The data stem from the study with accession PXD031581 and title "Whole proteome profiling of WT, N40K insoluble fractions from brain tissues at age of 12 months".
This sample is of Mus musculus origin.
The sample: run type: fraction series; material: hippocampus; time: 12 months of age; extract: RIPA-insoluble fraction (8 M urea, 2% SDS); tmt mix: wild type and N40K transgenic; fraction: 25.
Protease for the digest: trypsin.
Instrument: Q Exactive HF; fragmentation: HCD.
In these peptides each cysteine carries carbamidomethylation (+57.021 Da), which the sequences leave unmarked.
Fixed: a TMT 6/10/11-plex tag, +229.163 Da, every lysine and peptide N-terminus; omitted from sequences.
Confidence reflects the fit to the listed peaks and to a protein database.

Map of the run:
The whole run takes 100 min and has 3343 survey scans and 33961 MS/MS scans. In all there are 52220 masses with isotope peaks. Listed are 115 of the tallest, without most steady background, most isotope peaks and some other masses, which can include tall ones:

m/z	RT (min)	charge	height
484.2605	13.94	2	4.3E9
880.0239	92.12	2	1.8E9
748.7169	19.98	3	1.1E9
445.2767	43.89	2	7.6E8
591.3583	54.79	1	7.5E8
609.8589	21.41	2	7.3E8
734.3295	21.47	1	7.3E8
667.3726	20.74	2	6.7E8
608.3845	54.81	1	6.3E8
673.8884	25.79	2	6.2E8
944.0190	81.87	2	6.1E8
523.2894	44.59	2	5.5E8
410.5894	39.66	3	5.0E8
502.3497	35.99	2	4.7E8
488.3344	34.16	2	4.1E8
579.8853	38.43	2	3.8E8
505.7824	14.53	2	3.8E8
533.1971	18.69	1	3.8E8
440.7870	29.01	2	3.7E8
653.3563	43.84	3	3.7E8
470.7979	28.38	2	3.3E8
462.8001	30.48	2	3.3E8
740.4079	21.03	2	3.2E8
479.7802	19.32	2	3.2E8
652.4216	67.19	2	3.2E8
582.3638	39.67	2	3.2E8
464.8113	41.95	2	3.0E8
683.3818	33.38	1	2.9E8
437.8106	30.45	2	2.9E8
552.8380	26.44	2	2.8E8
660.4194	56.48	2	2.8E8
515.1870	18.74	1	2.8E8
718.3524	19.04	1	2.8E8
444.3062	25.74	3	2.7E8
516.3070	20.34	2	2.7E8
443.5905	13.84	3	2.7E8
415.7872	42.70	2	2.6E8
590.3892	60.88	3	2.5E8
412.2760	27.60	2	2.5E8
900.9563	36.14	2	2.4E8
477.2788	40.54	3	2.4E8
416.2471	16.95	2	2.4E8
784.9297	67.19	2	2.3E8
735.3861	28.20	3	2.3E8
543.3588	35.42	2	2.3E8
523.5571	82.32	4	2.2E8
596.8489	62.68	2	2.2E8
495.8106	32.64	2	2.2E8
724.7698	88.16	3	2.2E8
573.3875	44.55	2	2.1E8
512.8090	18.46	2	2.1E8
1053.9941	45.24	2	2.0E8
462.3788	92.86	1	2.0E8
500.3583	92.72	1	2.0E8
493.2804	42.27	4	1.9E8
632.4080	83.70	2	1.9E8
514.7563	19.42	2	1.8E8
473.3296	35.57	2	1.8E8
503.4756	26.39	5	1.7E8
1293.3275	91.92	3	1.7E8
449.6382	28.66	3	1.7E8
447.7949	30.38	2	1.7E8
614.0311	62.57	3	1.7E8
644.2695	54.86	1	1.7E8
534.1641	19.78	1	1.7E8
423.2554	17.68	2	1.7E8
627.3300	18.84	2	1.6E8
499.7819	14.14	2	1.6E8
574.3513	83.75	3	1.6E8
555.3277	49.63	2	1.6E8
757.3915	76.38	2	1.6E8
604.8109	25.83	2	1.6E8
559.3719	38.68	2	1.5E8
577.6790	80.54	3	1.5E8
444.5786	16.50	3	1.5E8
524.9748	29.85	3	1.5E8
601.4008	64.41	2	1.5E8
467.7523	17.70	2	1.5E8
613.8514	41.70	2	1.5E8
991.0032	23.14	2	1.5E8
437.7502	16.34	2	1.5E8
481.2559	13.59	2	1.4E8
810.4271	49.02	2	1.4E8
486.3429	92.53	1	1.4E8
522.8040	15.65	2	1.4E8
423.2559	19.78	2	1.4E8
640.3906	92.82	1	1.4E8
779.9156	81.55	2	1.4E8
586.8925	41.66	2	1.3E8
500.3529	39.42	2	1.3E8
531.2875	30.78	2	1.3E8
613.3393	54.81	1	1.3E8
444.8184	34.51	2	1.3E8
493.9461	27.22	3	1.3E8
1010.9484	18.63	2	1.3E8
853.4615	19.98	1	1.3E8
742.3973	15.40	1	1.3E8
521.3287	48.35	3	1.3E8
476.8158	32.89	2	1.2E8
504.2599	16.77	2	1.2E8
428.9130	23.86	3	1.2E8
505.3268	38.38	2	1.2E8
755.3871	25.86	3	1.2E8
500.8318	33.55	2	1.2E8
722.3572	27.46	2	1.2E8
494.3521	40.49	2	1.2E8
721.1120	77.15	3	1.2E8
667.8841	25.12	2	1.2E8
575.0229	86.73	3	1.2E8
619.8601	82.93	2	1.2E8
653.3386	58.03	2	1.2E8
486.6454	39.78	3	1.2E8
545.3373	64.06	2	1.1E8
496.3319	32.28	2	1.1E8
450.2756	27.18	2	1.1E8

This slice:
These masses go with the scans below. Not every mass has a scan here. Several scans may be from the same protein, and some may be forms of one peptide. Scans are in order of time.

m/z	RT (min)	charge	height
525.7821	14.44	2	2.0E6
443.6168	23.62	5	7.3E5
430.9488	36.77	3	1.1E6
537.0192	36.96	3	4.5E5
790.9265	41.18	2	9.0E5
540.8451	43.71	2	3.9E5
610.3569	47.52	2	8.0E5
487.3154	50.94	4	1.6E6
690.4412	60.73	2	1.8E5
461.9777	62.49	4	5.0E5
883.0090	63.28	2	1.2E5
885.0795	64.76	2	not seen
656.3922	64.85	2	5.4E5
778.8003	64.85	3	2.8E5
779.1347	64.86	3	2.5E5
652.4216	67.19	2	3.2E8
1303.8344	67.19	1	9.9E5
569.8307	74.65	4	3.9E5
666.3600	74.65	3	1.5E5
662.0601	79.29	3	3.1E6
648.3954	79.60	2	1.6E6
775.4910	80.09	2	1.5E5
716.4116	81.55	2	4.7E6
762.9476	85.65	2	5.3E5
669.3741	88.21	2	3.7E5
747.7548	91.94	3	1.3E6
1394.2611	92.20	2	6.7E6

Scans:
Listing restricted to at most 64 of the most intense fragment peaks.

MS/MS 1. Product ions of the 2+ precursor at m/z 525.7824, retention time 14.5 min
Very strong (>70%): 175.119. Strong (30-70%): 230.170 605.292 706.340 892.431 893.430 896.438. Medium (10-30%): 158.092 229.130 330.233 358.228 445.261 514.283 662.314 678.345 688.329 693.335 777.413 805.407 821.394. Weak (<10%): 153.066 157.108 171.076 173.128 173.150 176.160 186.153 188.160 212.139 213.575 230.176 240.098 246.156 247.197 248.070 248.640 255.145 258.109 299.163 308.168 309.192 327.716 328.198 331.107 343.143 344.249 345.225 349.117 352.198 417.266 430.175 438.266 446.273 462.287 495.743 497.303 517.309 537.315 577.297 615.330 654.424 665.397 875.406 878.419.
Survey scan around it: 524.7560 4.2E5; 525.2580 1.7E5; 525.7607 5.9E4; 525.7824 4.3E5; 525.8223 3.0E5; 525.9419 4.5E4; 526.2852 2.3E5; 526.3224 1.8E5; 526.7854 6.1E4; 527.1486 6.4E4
Interpreted peaks: 157.108: y1-18, 158.092: y1-17, 175.119: y1, 229.130: y2-17, 230.170: tag ion, 246.156: y2, 248.070: internal SC, 328.198: y3-17, 330.233: a1, 331.107: internal SCT-18, 345.225: y3, 349.117: internal SCT, 358.228: b1, 417.266: a2, 445.261: b2, 446.273: y4, 577.297: a3, 605.292: b3, 678.345: a4, 688.329: b4-18, 693.335: y6, 706.340: b4, 777.413: a5, 805.407: b5
Likeliest peptide: QSCTVAR
Probability: 0.99
Other contenders: none in contention

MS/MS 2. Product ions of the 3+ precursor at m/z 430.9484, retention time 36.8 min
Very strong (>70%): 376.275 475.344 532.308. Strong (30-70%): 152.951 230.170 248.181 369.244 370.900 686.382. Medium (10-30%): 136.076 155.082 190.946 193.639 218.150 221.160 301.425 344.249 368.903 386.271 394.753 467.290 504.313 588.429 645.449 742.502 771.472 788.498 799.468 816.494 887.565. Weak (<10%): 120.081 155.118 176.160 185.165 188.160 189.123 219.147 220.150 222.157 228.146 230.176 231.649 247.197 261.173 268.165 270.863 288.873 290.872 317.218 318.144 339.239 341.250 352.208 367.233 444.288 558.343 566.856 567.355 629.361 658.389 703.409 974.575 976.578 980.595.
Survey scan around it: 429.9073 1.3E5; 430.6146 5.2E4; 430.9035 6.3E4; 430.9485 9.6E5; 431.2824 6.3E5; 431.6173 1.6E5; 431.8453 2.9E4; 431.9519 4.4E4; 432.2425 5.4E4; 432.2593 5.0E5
Interpreted peaks: 136.076: imm. Y, 155.082: internal PG, 193.639: b1^2+, 230.170: tag ion, 268.165: internal PGL, 318.144: internal YPG, 352.208: b4^2+, 367.233: internal PGLV, 376.275: y1, 386.271: b1, 475.344: y2, 532.308: b2-17, 588.429: y3, 629.361: b3-17, 645.449: y4, 686.382: b4-17, 703.409: b4, 742.502: y5, 788.498: a5, 799.468: b5-17, 816.494: b5
Likeliest peptide: RYPGLVK
Probability: 0.50
Other contenders: RYPGIVK (prob. 0.50)
These differ only by I and L, which have the same mass.

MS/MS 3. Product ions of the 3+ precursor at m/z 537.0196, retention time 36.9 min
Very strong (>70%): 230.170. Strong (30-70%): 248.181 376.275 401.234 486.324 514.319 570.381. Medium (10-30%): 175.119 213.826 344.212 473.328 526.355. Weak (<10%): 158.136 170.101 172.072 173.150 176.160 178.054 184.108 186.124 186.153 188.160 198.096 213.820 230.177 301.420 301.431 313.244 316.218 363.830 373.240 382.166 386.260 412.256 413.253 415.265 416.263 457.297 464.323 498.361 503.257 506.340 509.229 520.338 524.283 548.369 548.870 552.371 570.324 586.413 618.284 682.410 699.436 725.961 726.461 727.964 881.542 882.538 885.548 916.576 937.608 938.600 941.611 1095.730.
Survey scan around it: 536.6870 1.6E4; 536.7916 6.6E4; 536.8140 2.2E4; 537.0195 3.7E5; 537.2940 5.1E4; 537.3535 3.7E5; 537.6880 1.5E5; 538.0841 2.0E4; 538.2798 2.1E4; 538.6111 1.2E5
Interpreted peaks: 230.170: tag ion, 316.218: a1, 344.212: b1, 373.240: a2, 376.275: y1, 401.234: b2, 464.323: y4^2+, 473.328: y2, 486.324: a3, 514.319: b3, 520.338: b6^2+, 526.355: internal PAK, 548.369: y6^2+, 548.870: y6^2+ M+1, 552.371: y3-18, 570.381: y3, 682.410: b5, 1095.730: y6
Likeliest peptide: NGIPAKPPK
Probability: 0.99
Other contenders: none in contention

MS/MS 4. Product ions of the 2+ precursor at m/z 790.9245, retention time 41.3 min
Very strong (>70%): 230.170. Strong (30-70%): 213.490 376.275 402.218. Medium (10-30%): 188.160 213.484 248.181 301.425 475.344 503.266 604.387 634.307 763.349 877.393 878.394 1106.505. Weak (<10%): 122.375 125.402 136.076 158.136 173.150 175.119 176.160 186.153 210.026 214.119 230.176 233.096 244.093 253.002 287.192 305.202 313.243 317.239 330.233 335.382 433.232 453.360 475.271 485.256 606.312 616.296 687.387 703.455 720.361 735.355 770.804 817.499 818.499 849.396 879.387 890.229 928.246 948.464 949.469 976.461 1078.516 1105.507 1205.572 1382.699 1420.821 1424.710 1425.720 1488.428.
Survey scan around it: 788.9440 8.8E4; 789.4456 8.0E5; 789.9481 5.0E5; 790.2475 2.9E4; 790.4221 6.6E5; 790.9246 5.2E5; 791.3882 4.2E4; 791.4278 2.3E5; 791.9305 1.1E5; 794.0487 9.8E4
Interpreted peaks: -
Likeliest peptide: no reliable match
Part of the spectrum fits: GDTMENVEVK, 2+, precursor 790.43. Ions: 376.275: y1, 402.218: b2, 475.344: y2, 503.266: b3, 604.387: y3, 634.307: b4, 703.455: y4, 763.349: b5, 817.499: y5, 877.393: b6, 976.461: b7, 1105.507: b8

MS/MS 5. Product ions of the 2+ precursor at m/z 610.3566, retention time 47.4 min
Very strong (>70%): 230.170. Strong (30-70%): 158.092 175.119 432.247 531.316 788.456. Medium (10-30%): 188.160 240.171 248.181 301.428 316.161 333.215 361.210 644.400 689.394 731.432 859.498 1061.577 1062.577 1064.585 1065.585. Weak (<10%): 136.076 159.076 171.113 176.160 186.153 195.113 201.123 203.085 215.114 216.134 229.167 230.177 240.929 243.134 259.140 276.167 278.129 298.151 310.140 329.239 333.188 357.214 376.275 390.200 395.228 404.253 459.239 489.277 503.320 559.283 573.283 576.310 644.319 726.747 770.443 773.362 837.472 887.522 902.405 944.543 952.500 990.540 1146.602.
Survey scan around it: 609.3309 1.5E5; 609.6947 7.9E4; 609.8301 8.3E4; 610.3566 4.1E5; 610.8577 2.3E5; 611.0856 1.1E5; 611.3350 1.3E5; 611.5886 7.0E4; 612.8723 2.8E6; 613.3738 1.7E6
Interpreted peaks: 158.092: y1-17, 159.076: internal GT, 171.113: internal AV, 175.119: y1, 201.123: internal IS, 230.170: tag ion, 259.140: y2-17, 276.167: y2, 316.161: y3-17, 333.188: y3, 333.215: a1, 357.214: internal VISG, 361.210: b1, 404.253: a2, 432.247: b2, 489.277: y5, 503.320: a3, 531.316: b3, 559.283: y6-17, 576.310: y6, 644.400: b4, 689.394: y7, 731.432: b5, 770.443: b6-18, 788.456: b6, 859.498: y9, 887.522: b7, 944.543: b8
Likeliest peptide: MAVISGVGTR
Probability: 0.99
Other contenders: none in contention

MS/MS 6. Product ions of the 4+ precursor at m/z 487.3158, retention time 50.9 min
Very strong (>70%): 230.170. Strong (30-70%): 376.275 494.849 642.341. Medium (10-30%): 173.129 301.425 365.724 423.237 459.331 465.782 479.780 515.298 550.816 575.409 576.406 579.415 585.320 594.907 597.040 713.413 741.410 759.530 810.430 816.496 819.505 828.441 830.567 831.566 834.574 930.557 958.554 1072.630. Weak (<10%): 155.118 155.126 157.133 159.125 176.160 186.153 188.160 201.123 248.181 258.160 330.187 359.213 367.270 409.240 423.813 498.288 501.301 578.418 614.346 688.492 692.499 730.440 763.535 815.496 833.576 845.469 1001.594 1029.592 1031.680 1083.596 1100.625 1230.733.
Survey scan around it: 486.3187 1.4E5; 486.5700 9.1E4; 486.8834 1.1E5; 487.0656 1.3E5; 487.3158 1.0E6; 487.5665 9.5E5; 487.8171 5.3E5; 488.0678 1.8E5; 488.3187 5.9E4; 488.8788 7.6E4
Interpreted peaks: 173.129: internal SL-28, 201.123: internal SL, 230.170: tag ion, 258.160: b2^2+, 330.187: b4^2+, 359.213: b1, 367.270: y2^2+, 376.275: y1, 423.237: b6^2+, 423.813: y3^2+, 459.331: y4^2+, 479.780: b7^2+, 494.849: y5^2+, 498.288: b2-17, 515.298: b8^2+, 550.816: b9^2+, 585.320: b3-17, 594.907: y7^2+, 642.341: b4-17, 741.410: b5-17, 828.441: b6-17, 845.469: b6, 930.557: a7, 958.554: b7, 1001.594: a8, 1029.592: b8, 1072.630: a9, 1083.596: b9-17, 1100.625: b9
Likeliest peptide: ERSGVSLAALKK
Probability: 0.99
Other contenders: none in contention

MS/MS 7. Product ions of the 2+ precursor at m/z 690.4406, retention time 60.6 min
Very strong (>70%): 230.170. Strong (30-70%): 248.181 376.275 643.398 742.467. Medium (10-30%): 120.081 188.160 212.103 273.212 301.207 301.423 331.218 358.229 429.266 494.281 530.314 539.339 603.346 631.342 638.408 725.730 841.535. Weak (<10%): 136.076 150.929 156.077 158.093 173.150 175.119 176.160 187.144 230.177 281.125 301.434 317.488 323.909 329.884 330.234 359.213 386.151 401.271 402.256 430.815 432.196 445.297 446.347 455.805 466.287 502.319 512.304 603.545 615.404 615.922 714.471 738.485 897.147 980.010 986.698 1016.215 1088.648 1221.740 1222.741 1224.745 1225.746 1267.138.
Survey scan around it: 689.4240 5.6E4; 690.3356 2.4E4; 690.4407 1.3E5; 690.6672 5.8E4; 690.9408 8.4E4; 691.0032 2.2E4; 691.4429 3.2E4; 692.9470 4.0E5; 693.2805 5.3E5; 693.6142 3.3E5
Interpreted peaks: 136.076: imm. Y, 230.170: tag ion, 273.212: a1, 301.207: b1, 330.234: a2, 358.229: b2, 376.275: y1, 401.271: a3, 429.266: b3, 502.319: a4, 512.304: b4-18, 530.314: b4, 539.339: y2, 615.404: a5, 638.408: y3, 643.398: b5, 714.471: a6, 742.467: b6, 841.535: b7
Likeliest peptide: AGATLVVYK
Probability: 0.99
Other contenders: none in contention

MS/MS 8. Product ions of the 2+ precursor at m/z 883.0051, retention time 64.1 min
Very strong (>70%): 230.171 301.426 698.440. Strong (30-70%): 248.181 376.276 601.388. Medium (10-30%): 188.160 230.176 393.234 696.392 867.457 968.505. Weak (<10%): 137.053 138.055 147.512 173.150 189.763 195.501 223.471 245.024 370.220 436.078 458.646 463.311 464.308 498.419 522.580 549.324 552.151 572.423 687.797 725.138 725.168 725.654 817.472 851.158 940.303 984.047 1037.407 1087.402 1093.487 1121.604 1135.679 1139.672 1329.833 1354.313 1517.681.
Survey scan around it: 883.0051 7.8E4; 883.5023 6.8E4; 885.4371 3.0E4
Interpreted peaks: 230.171: tag ion, 376.276: y1, 393.234: b1, 464.308: a2, 549.324: b3, 601.388: y3, 696.392: b4, 698.440: y4, 867.457: b6, 968.505: b7
Likeliest peptide: YVGFGNTVPPQK
Probability: 0.99
Other contenders: none in contention

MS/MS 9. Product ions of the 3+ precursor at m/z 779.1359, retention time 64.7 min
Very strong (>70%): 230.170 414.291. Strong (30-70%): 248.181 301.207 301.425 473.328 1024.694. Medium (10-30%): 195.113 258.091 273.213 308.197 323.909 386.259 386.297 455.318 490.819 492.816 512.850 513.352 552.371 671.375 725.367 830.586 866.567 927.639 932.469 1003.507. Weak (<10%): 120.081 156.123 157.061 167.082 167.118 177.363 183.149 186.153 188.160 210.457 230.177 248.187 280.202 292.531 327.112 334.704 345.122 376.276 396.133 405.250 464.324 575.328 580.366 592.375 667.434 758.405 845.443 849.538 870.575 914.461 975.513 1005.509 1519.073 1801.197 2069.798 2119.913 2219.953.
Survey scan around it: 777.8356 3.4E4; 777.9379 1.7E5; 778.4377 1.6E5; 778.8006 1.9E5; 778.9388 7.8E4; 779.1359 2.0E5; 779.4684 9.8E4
Interpreted peaks: 167.118: internal PP-28, 195.113: internal PP, 230.170: tag ion, 258.091: internal PC, 273.213: a1, 301.207: b1, 308.197: internal PPL, 327.112: internal PCS-18, 345.122: internal PCS, 376.276: y1, 386.297: a2, 405.250: internal PPLP, 414.291: b2, 455.318: y2-18, 464.324: y4^2+, 473.328: y2, 512.850: y5^2+, 513.352: y5^2+ M+1, 552.371: internal PPK, 671.375: b4, 758.405: b5, 830.586: y3, 845.443: b6, 914.461: b7-18, 927.639: y4, 932.469: b7, 975.513: a8, 1003.507: b8, 1024.694: y5
Likeliest peptide: AIPCSSSAPPLPPKPK picked at isotope +1
Probability: 0.99
Other contenders: none in contention

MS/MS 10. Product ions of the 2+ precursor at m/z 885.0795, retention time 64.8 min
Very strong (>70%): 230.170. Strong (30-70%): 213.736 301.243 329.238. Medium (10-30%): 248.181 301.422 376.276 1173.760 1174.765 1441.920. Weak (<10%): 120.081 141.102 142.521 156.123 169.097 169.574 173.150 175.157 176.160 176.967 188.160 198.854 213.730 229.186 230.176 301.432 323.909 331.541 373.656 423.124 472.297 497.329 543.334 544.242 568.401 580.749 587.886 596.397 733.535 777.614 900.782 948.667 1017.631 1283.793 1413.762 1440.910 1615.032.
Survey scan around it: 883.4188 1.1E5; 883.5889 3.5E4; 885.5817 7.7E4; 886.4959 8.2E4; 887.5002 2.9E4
Interpreted peaks: 230.170: tag ion, 301.243: a1, 329.238: b1, 376.276: y1, 497.329: b3, 568.401: a4, 596.397: b4, 733.535: y2, 1173.760: y6, 1440.910: y9
Likeliest peptide: VPAVPETLKK
Probability: 0.98
Other contenders: none in contention

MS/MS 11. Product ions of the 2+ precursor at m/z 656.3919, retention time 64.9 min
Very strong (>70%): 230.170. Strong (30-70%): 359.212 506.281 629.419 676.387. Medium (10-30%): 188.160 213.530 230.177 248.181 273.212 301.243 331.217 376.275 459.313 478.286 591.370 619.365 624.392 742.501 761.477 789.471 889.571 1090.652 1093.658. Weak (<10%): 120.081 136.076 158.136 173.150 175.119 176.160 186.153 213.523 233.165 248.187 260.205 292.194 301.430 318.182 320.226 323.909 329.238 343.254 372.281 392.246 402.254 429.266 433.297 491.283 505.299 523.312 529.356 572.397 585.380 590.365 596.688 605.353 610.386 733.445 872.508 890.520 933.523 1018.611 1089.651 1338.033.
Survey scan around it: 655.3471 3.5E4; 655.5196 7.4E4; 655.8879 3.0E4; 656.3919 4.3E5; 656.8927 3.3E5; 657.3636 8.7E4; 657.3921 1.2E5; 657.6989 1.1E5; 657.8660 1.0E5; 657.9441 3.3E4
Interpreted peaks: 120.081: imm. F, 230.170: tag ion, 318.182: internal FIG, 331.217: a1, 359.212: b1, 376.275: y1, 459.313: y2-64, 478.286: a2, 505.299: y2-18, 506.281: b2, 523.312: y2, 572.397: y3-64, 591.370: a3, 619.365: b3, 624.392: parent-64^2+, 629.419: y4-64, 676.387: b4, 742.501: y5-64, 761.477: a5, 789.471: b5, 872.508: b6-64, 889.571: y6-64
Likeliest peptide: EFIGIM[Oxidation]K
Probability: 0.98
Other contenders: none in contention

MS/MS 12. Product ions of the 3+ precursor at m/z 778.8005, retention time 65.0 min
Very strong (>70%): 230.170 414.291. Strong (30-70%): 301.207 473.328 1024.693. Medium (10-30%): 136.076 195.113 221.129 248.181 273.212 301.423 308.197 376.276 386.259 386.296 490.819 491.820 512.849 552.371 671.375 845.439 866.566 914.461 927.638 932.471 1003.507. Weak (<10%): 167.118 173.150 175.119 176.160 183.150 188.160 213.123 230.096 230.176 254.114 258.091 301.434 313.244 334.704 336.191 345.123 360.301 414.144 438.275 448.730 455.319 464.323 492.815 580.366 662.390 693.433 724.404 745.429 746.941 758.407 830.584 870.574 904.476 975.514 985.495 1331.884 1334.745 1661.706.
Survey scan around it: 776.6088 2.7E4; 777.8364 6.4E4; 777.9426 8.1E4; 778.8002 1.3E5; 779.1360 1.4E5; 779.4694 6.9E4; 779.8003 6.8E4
Interpreted peaks: 167.118: internal PP-28, 195.113: internal PP, 230.096: internal PC-28, 230.170: tag ion, 258.091: internal PC, 273.212: a1, 301.207: b1, 308.197: internal PPL, 345.123: internal PCS, 376.276: y1, 386.296: a2, 414.291: b2, 455.319: y2-18, 464.323: y4^2+, 473.328: y2, 512.849: y5^2+, 552.371: internal PPK, 671.375: b4, 758.407: b5, 830.584: y3, 845.439: b6, 904.476: a7, 914.461: b7-18, 927.638: y4, 932.471: b7, 975.514: a8, 985.495: b8-18, 1003.507: b8, 1024.693: y5, 1331.884: y8
Likeliest peptide: AIPCSSSAPPLPPKPK
Probability: 0.99
Other contenders: none in contention

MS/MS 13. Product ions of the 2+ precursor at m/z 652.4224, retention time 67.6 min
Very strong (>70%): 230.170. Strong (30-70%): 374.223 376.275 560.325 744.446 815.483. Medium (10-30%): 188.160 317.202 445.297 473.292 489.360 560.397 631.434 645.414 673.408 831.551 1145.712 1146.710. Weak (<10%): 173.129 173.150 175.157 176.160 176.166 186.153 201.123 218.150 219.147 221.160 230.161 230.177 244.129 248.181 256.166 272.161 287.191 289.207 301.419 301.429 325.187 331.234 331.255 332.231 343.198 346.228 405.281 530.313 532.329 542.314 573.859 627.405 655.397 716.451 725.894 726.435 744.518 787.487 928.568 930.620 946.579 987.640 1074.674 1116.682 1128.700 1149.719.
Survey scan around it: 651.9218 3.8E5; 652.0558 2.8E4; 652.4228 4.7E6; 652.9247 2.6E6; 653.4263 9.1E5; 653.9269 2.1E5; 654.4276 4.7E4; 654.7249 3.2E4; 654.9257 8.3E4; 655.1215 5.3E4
Interpreted peaks: 173.129: internal SL-28, 201.123: internal SL, 230.170: tag ion, 244.129: internal GVS, 256.166: internal LAA, 272.161: internal SLA, 289.207: a1, 317.202: b1, 343.198: internal SLAA, 346.228: a2, 374.223: b2, 376.275: y1, 445.297: a3, 473.292: b3, 489.360: y2, 532.329: a4, 542.314: b4-18, 560.325: b4, 560.397: y3, 631.434: y4, 645.414: a5, 655.397: b5-18, 673.408: b5, 716.451: a6, 726.435: b6-18, 744.446: b6, 744.518: y5, 787.487: a7, 815.483: b7, 831.551: y6, 928.568: b8, 930.620: y7, 987.640: y8
Likeliest peptide: SGVSLAALK
Probability: 0.99
Other contenders: none in contention

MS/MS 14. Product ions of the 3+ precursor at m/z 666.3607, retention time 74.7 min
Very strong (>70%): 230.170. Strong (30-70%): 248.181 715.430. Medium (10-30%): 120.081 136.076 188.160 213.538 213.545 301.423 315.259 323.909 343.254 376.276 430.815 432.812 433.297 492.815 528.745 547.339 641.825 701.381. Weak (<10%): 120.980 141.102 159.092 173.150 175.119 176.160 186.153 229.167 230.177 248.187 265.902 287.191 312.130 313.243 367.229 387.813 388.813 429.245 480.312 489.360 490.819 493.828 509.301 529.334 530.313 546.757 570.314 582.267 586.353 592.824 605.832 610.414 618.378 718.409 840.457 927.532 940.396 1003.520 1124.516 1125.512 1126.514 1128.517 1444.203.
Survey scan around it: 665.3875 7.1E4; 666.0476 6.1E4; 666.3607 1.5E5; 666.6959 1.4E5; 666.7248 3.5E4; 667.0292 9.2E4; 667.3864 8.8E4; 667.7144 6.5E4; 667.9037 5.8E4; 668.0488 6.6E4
Interpreted peaks: 120.081: imm. F, 136.076: imm. Y, 159.092: imm. W, 230.170: tag ion, 315.259: a1, 343.254: b1, 376.276: y1, 429.245: b5^2+, 433.297: y2, 529.334: b2, 530.313: y3-17, 547.339: y3, 582.267: internal DRYF, 586.353: b3, 618.378: y4, 641.825: b8^2+, 701.381: b4, 715.430: y5, 840.457: b5-17, 1003.520: b6-17
Likeliest peptide: LWGDRYFDPANGK
Probability: 0.99
Other contenders: none in contention

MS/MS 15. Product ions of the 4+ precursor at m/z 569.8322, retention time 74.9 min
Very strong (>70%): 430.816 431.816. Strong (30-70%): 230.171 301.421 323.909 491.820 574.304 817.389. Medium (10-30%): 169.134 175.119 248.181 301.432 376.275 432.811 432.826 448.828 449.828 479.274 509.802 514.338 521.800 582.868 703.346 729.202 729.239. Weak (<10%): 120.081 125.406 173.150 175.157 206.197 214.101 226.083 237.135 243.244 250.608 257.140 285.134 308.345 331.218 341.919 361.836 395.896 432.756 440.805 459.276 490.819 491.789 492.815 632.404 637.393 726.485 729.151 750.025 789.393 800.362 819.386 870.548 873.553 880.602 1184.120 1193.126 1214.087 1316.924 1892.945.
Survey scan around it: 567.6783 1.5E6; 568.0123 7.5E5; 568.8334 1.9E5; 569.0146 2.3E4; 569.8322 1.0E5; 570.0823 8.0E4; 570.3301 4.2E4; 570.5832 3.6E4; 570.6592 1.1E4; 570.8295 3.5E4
Interpreted peaks: -
Likeliest peptide: none found

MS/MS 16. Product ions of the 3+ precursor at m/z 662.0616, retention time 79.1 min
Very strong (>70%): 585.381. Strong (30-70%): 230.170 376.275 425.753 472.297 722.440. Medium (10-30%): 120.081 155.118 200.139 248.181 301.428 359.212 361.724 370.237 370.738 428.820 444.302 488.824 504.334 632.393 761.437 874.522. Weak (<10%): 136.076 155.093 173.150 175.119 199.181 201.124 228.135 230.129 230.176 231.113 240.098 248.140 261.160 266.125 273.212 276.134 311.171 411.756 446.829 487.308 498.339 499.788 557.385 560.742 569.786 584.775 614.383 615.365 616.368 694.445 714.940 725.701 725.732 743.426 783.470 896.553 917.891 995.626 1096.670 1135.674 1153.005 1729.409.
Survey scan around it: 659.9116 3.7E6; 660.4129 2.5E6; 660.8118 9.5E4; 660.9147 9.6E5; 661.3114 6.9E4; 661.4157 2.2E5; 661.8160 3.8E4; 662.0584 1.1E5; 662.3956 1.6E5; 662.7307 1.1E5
Interpreted peaks: 120.081: imm. F, 230.170: tag ion, 248.140: internal QF-28, 261.160: internal FI, 266.125: internal HQ, 276.134: internal QF, 359.212: b1, 361.724: b4^2+, 376.275: y1, 425.753: b5^2+, 444.302: a2, 472.297: b2, 487.308: y2-17, 504.334: y2, 557.385: a3, 585.381: b3, 614.383: y3-18, 615.365: y3-17, 632.393: y3, 694.445: a4, 722.440: b4, 743.426: y4-18, 761.437: y4, 874.522: y5
Likeliest peptide: EIIHQFILEQQK
Probability: 0.99
Other contenders: none in contention

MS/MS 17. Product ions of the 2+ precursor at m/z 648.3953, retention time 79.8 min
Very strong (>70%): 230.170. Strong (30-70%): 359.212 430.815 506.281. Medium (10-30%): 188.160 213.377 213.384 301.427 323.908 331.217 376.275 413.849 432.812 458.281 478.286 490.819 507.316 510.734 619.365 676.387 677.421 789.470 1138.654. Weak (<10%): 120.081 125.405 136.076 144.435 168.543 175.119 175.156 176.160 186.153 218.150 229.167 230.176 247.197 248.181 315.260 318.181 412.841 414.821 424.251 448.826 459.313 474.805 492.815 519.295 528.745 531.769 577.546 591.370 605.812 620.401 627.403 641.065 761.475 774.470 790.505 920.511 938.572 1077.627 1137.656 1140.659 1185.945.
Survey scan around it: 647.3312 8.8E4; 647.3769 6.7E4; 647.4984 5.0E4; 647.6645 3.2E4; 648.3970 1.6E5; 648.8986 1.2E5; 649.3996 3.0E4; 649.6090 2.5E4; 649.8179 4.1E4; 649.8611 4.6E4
Compared with scan 11, the neutral mass is about 15.99 Da lighter. The peaks in common include that scan's b1, b2, b3, b4, b5 and y1. Moved by the same mass: scan 11's y2 to 507.316.
Interpreted peaks: 120.081: imm. F, 230.170: tag ion, 318.181: internal FIG, 331.217: a1, 359.212: b1, 376.275: y1, 478.286: a2, 506.281: b2, 507.316: y2, 591.370: a3, 619.365: b3, 620.401: y3, 676.387: b4, 677.421: y4, 761.475: a5, 789.470: b5, 790.505: y5, 920.511: b6
Likeliest peptide: EFIGIMK
Probability: 0.99
Other contenders: none in contention

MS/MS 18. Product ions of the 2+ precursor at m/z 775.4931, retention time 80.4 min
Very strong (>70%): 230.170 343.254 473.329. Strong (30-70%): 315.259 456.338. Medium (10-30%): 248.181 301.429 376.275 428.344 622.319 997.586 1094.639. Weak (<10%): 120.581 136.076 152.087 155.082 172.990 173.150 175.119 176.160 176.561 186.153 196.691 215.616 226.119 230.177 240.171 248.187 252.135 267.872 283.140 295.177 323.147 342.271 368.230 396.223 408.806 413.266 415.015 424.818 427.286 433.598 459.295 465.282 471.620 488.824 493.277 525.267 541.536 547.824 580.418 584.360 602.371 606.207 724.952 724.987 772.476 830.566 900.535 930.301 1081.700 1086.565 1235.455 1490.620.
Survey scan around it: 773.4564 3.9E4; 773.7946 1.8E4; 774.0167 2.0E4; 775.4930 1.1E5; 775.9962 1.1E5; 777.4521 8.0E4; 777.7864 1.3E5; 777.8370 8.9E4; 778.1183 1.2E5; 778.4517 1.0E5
Interpreted peaks: 155.082: internal PG, 226.119: internal PGA, 230.170: tag ion, 252.135: internal PPG, 283.140: internal PGAG, 315.259: a1, 343.254: b1, 376.275: y1, 396.223: internal PGAGL, 428.344: a2, 456.338: b2, 473.329: y2, 493.277: internal PPGAGL, 525.267: internal PGAGLE, 547.824: y9^2+, 584.360: y3-18, 602.371: y3, 772.476: y5, 900.535: y7, 997.586: y8, 1094.639: y9
Likeliest peptide: LLPPGAGLEPK
Probability: 0.99
Other contenders: none in contention

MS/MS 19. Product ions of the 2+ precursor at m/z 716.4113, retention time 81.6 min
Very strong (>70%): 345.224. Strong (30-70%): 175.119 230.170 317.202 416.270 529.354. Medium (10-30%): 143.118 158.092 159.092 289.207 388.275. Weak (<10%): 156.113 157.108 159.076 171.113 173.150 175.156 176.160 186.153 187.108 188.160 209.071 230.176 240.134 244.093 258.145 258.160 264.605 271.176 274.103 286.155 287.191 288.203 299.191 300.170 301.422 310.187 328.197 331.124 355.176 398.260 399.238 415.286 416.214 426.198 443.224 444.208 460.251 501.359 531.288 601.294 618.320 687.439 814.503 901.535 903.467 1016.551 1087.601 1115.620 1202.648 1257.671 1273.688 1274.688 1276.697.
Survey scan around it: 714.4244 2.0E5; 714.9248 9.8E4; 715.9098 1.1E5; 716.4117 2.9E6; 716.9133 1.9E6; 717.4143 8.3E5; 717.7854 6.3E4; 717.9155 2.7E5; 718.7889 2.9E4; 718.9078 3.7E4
Interpreted peaks: 143.118: internal GL-28, 157.108: y1-18, 158.092: y1-17, 159.076: internal SA, 159.092: imm. W, 171.113: internal GL, 175.119: y1, 187.108: internal VS, 230.170: tag ion, 240.134: internal VSA-18, 244.093: internal ADG, 258.145: internal VSA, 258.160: internal WV-28, 271.176: y2-17, 274.103: internal SAD, 286.155: internal WV, 288.203: y2, 289.207: a1, 300.170: internal LW, 317.202: b1, 328.197: y3-17, 331.124: internal SADG, 345.224: y3, 388.275: a2, 398.260: b2-18, 399.238: internal VLW, 416.270: b2, 443.224: y4-17, 460.251: y4, 501.359: a3, 529.354: b3, 531.288: y5, 601.294: y6-17, 618.320: y6, 814.503: b5, 901.535: b6, 903.467: y8, 1016.551: y9, 1087.601: b8, 1115.620: y10
Likeliest peptide: SVLWVSADGLR
Probability: 0.99
Other contenders: none in contention

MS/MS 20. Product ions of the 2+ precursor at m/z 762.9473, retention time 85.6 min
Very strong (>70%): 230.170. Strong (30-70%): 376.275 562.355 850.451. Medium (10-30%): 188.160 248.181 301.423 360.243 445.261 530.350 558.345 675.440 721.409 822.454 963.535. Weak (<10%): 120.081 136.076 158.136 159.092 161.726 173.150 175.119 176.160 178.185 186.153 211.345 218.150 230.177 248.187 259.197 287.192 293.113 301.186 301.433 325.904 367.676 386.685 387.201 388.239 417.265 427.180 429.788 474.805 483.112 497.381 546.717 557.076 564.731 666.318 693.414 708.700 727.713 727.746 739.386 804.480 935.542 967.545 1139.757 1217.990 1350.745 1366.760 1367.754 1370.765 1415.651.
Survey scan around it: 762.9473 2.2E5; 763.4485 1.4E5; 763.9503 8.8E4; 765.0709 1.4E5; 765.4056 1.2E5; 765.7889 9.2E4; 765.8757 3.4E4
Interpreted peaks: 136.076: imm. Y, 159.092: imm. W, 230.170: tag ion, 259.197: a1, 287.192: b1, 293.113: internal YE, 360.243: a2, 376.275: y1, 388.239: b2, 417.265: a3, 445.261: b3, 530.350: a4, 558.345: b4, 562.355: y2, 675.440: y3, 693.414: a5, 721.409: b5, 804.480: y4, 822.454: a6, 850.451: b6, 935.542: a7, 963.535: b7, 967.545: y5
Likeliest peptide: GTGLYELWK
Probability: 0.99
Other contenders: none in contention

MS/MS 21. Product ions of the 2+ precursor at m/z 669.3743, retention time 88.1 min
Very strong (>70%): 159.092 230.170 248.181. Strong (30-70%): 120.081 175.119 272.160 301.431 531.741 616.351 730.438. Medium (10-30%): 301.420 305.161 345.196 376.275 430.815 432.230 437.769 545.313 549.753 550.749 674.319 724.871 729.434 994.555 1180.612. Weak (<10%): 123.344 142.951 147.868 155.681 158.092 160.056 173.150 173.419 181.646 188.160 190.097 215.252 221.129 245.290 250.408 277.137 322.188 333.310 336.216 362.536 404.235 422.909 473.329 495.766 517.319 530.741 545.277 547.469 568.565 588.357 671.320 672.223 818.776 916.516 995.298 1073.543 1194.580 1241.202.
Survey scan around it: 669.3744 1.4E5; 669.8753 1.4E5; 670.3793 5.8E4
Interpreted peaks: 120.081: imm. F, 158.092: y1-17, 159.092: imm. W, 175.119: y1, 230.170: tag ion, 272.160: internal SLA, 305.161: y4^2+, 322.188: y2, 345.196: b1, 404.235: a2, 432.230: b2, 517.319: a3, 545.313: b3, 588.357: a4, 616.351: b4, 729.434: b5
Likeliest peptide: DSLALWTFR
Probability: 0.99
Other contenders: none in contention

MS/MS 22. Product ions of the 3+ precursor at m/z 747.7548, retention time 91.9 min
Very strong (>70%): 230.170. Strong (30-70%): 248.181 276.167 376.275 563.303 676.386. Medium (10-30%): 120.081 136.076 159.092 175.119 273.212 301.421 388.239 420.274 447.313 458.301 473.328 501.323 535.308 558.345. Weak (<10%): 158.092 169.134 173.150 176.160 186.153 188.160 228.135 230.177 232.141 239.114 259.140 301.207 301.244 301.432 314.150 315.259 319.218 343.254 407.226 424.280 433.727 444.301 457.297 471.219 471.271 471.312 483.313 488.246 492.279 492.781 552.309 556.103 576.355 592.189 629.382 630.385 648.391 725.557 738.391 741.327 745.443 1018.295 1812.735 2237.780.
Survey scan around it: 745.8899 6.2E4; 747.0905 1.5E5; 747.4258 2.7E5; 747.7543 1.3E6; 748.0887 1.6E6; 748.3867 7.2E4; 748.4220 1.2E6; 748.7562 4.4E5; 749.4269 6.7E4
Interpreted peaks: 120.081: imm. F, 158.092: y1-17, 175.119: y1, 230.170: tag ion, 259.140: y2-17, 276.167: y2, 388.239: a2, 407.226: b5^2+, 471.219: y4-17, 488.246: y4, 492.279: b7^2+, 492.781: b7^2+ M+1, 535.308: a3, 563.303: b3, 648.391: a4, 676.386: b4
Likeliest peptide: EGFLHLGALGTTTLLPDTR
Probability: 0.90
Other contenders: none in contention

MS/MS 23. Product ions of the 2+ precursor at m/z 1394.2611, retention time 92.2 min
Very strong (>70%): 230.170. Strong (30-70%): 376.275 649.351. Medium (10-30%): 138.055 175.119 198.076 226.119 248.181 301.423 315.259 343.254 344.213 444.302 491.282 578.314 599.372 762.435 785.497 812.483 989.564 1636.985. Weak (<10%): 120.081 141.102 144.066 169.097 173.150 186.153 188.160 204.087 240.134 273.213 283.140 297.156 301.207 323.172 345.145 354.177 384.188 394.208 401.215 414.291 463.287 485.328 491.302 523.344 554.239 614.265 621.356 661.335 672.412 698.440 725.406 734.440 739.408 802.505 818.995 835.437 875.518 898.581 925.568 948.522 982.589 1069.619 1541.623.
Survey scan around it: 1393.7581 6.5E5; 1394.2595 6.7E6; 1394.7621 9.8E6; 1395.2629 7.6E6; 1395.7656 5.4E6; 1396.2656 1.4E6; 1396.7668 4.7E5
Interpreted peaks: 120.081: imm. F, 230.170: tag ion, 297.156: internal PQA, 323.172: internal PPQ, 344.213: b1, 376.275: y1, 394.208: internal PPQA, 463.287: a2, 491.282: b2, 491.302: y2, 554.239: internal PPQAC, 578.314: b3, 621.356: a4, 649.351: b4, 734.440: a5, 762.435: b5, 835.437: y6, 875.518: b6, 948.522: y7, 989.564: b7
Likeliest peptide: NFSAIINPPQACILAIGASEDK
Probability: 0.99
Other contenders: none in contention

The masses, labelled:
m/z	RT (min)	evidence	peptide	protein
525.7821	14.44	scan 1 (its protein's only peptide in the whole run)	QSCTVAR	Mpp1 (rests on one peptide)
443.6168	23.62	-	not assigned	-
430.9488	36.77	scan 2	RYPGLVK (I or L uncertain)	Galnt17 (or a close relative)
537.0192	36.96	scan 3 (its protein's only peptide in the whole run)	NGIPAKPPK	Gnas (rests on one peptide)
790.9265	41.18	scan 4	not assigned	-
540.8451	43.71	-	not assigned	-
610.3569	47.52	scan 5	MAVISGVGTR	Elp3
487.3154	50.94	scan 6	ERSGVSLAALKK	H1-2 (or a close relative)
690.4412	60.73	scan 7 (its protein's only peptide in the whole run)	AGATLVVYK	Fbxo42 (rests on one peptide)
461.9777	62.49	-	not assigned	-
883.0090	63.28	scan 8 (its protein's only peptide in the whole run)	YVGFGNTVPPQK	Arfgap1 (rests on one peptide)
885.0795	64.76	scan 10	VPAVPETLKK	Rpl7
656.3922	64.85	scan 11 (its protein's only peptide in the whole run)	EFIGIM[Oxidation]K	Micu3 (rests on one peptide)
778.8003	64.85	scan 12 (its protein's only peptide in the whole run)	AIPCSSSAPPLPPKPK	Fam110b (rests on one peptide)
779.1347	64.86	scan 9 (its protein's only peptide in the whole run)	AIPCSSSAPPLPPKPK picked at isotope +1	Fam110b (rests on one peptide)
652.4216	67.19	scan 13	SGVSLAALK	H1-2 (or a close relative)
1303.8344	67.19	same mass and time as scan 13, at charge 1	SGVSLAALK	H1-2 (or a close relative)
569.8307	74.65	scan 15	not assigned	-
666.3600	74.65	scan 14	LWGDRYFDPANGK	Eef2
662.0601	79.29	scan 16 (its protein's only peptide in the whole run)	EIIHQFILEQQK	Nlk (rests on one peptide)
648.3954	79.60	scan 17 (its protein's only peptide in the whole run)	EFIGIMK	Micu3 (rests on one peptide)
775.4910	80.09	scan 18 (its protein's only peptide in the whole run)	LLPPGAGLEPK	Slc4a2 (rests on one peptide)
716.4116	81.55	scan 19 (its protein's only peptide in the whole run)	SVLWVSADGLR	Numbl (rests on one peptide)
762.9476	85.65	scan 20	GTGLYELWK	Elp3
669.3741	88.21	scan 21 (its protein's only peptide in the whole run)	DSLALWTFR	Tbc1d8b (rests on one peptide)
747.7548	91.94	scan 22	EGFLHLGALGTTTLLPDTR	Galnt17
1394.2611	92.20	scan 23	NFSAIINPPQACILAIGASEDK	Dlat

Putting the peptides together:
- Scans 2 and 22: 2 peptides of Polypeptide N-acetylgalactosaminyltransferase 17 (Galnt17, Q7TT15). These scans cover residues 210-216 and 507-525 of its 598 residues. 1 of the peptides could also come from a close relative.
- Scans 5 and 20: 2 peptides of Elongator complex protein 3 (Elp3, Q9CZX0). These scans cover residues 325-333 and 518-527 of its 547 residues.
- Scans 6 and 13: 2 peptides of Histone H1.2 (H1-2, P15864). These scans cover residues 53-64 of its 212 residues. Each could also come from a close relative.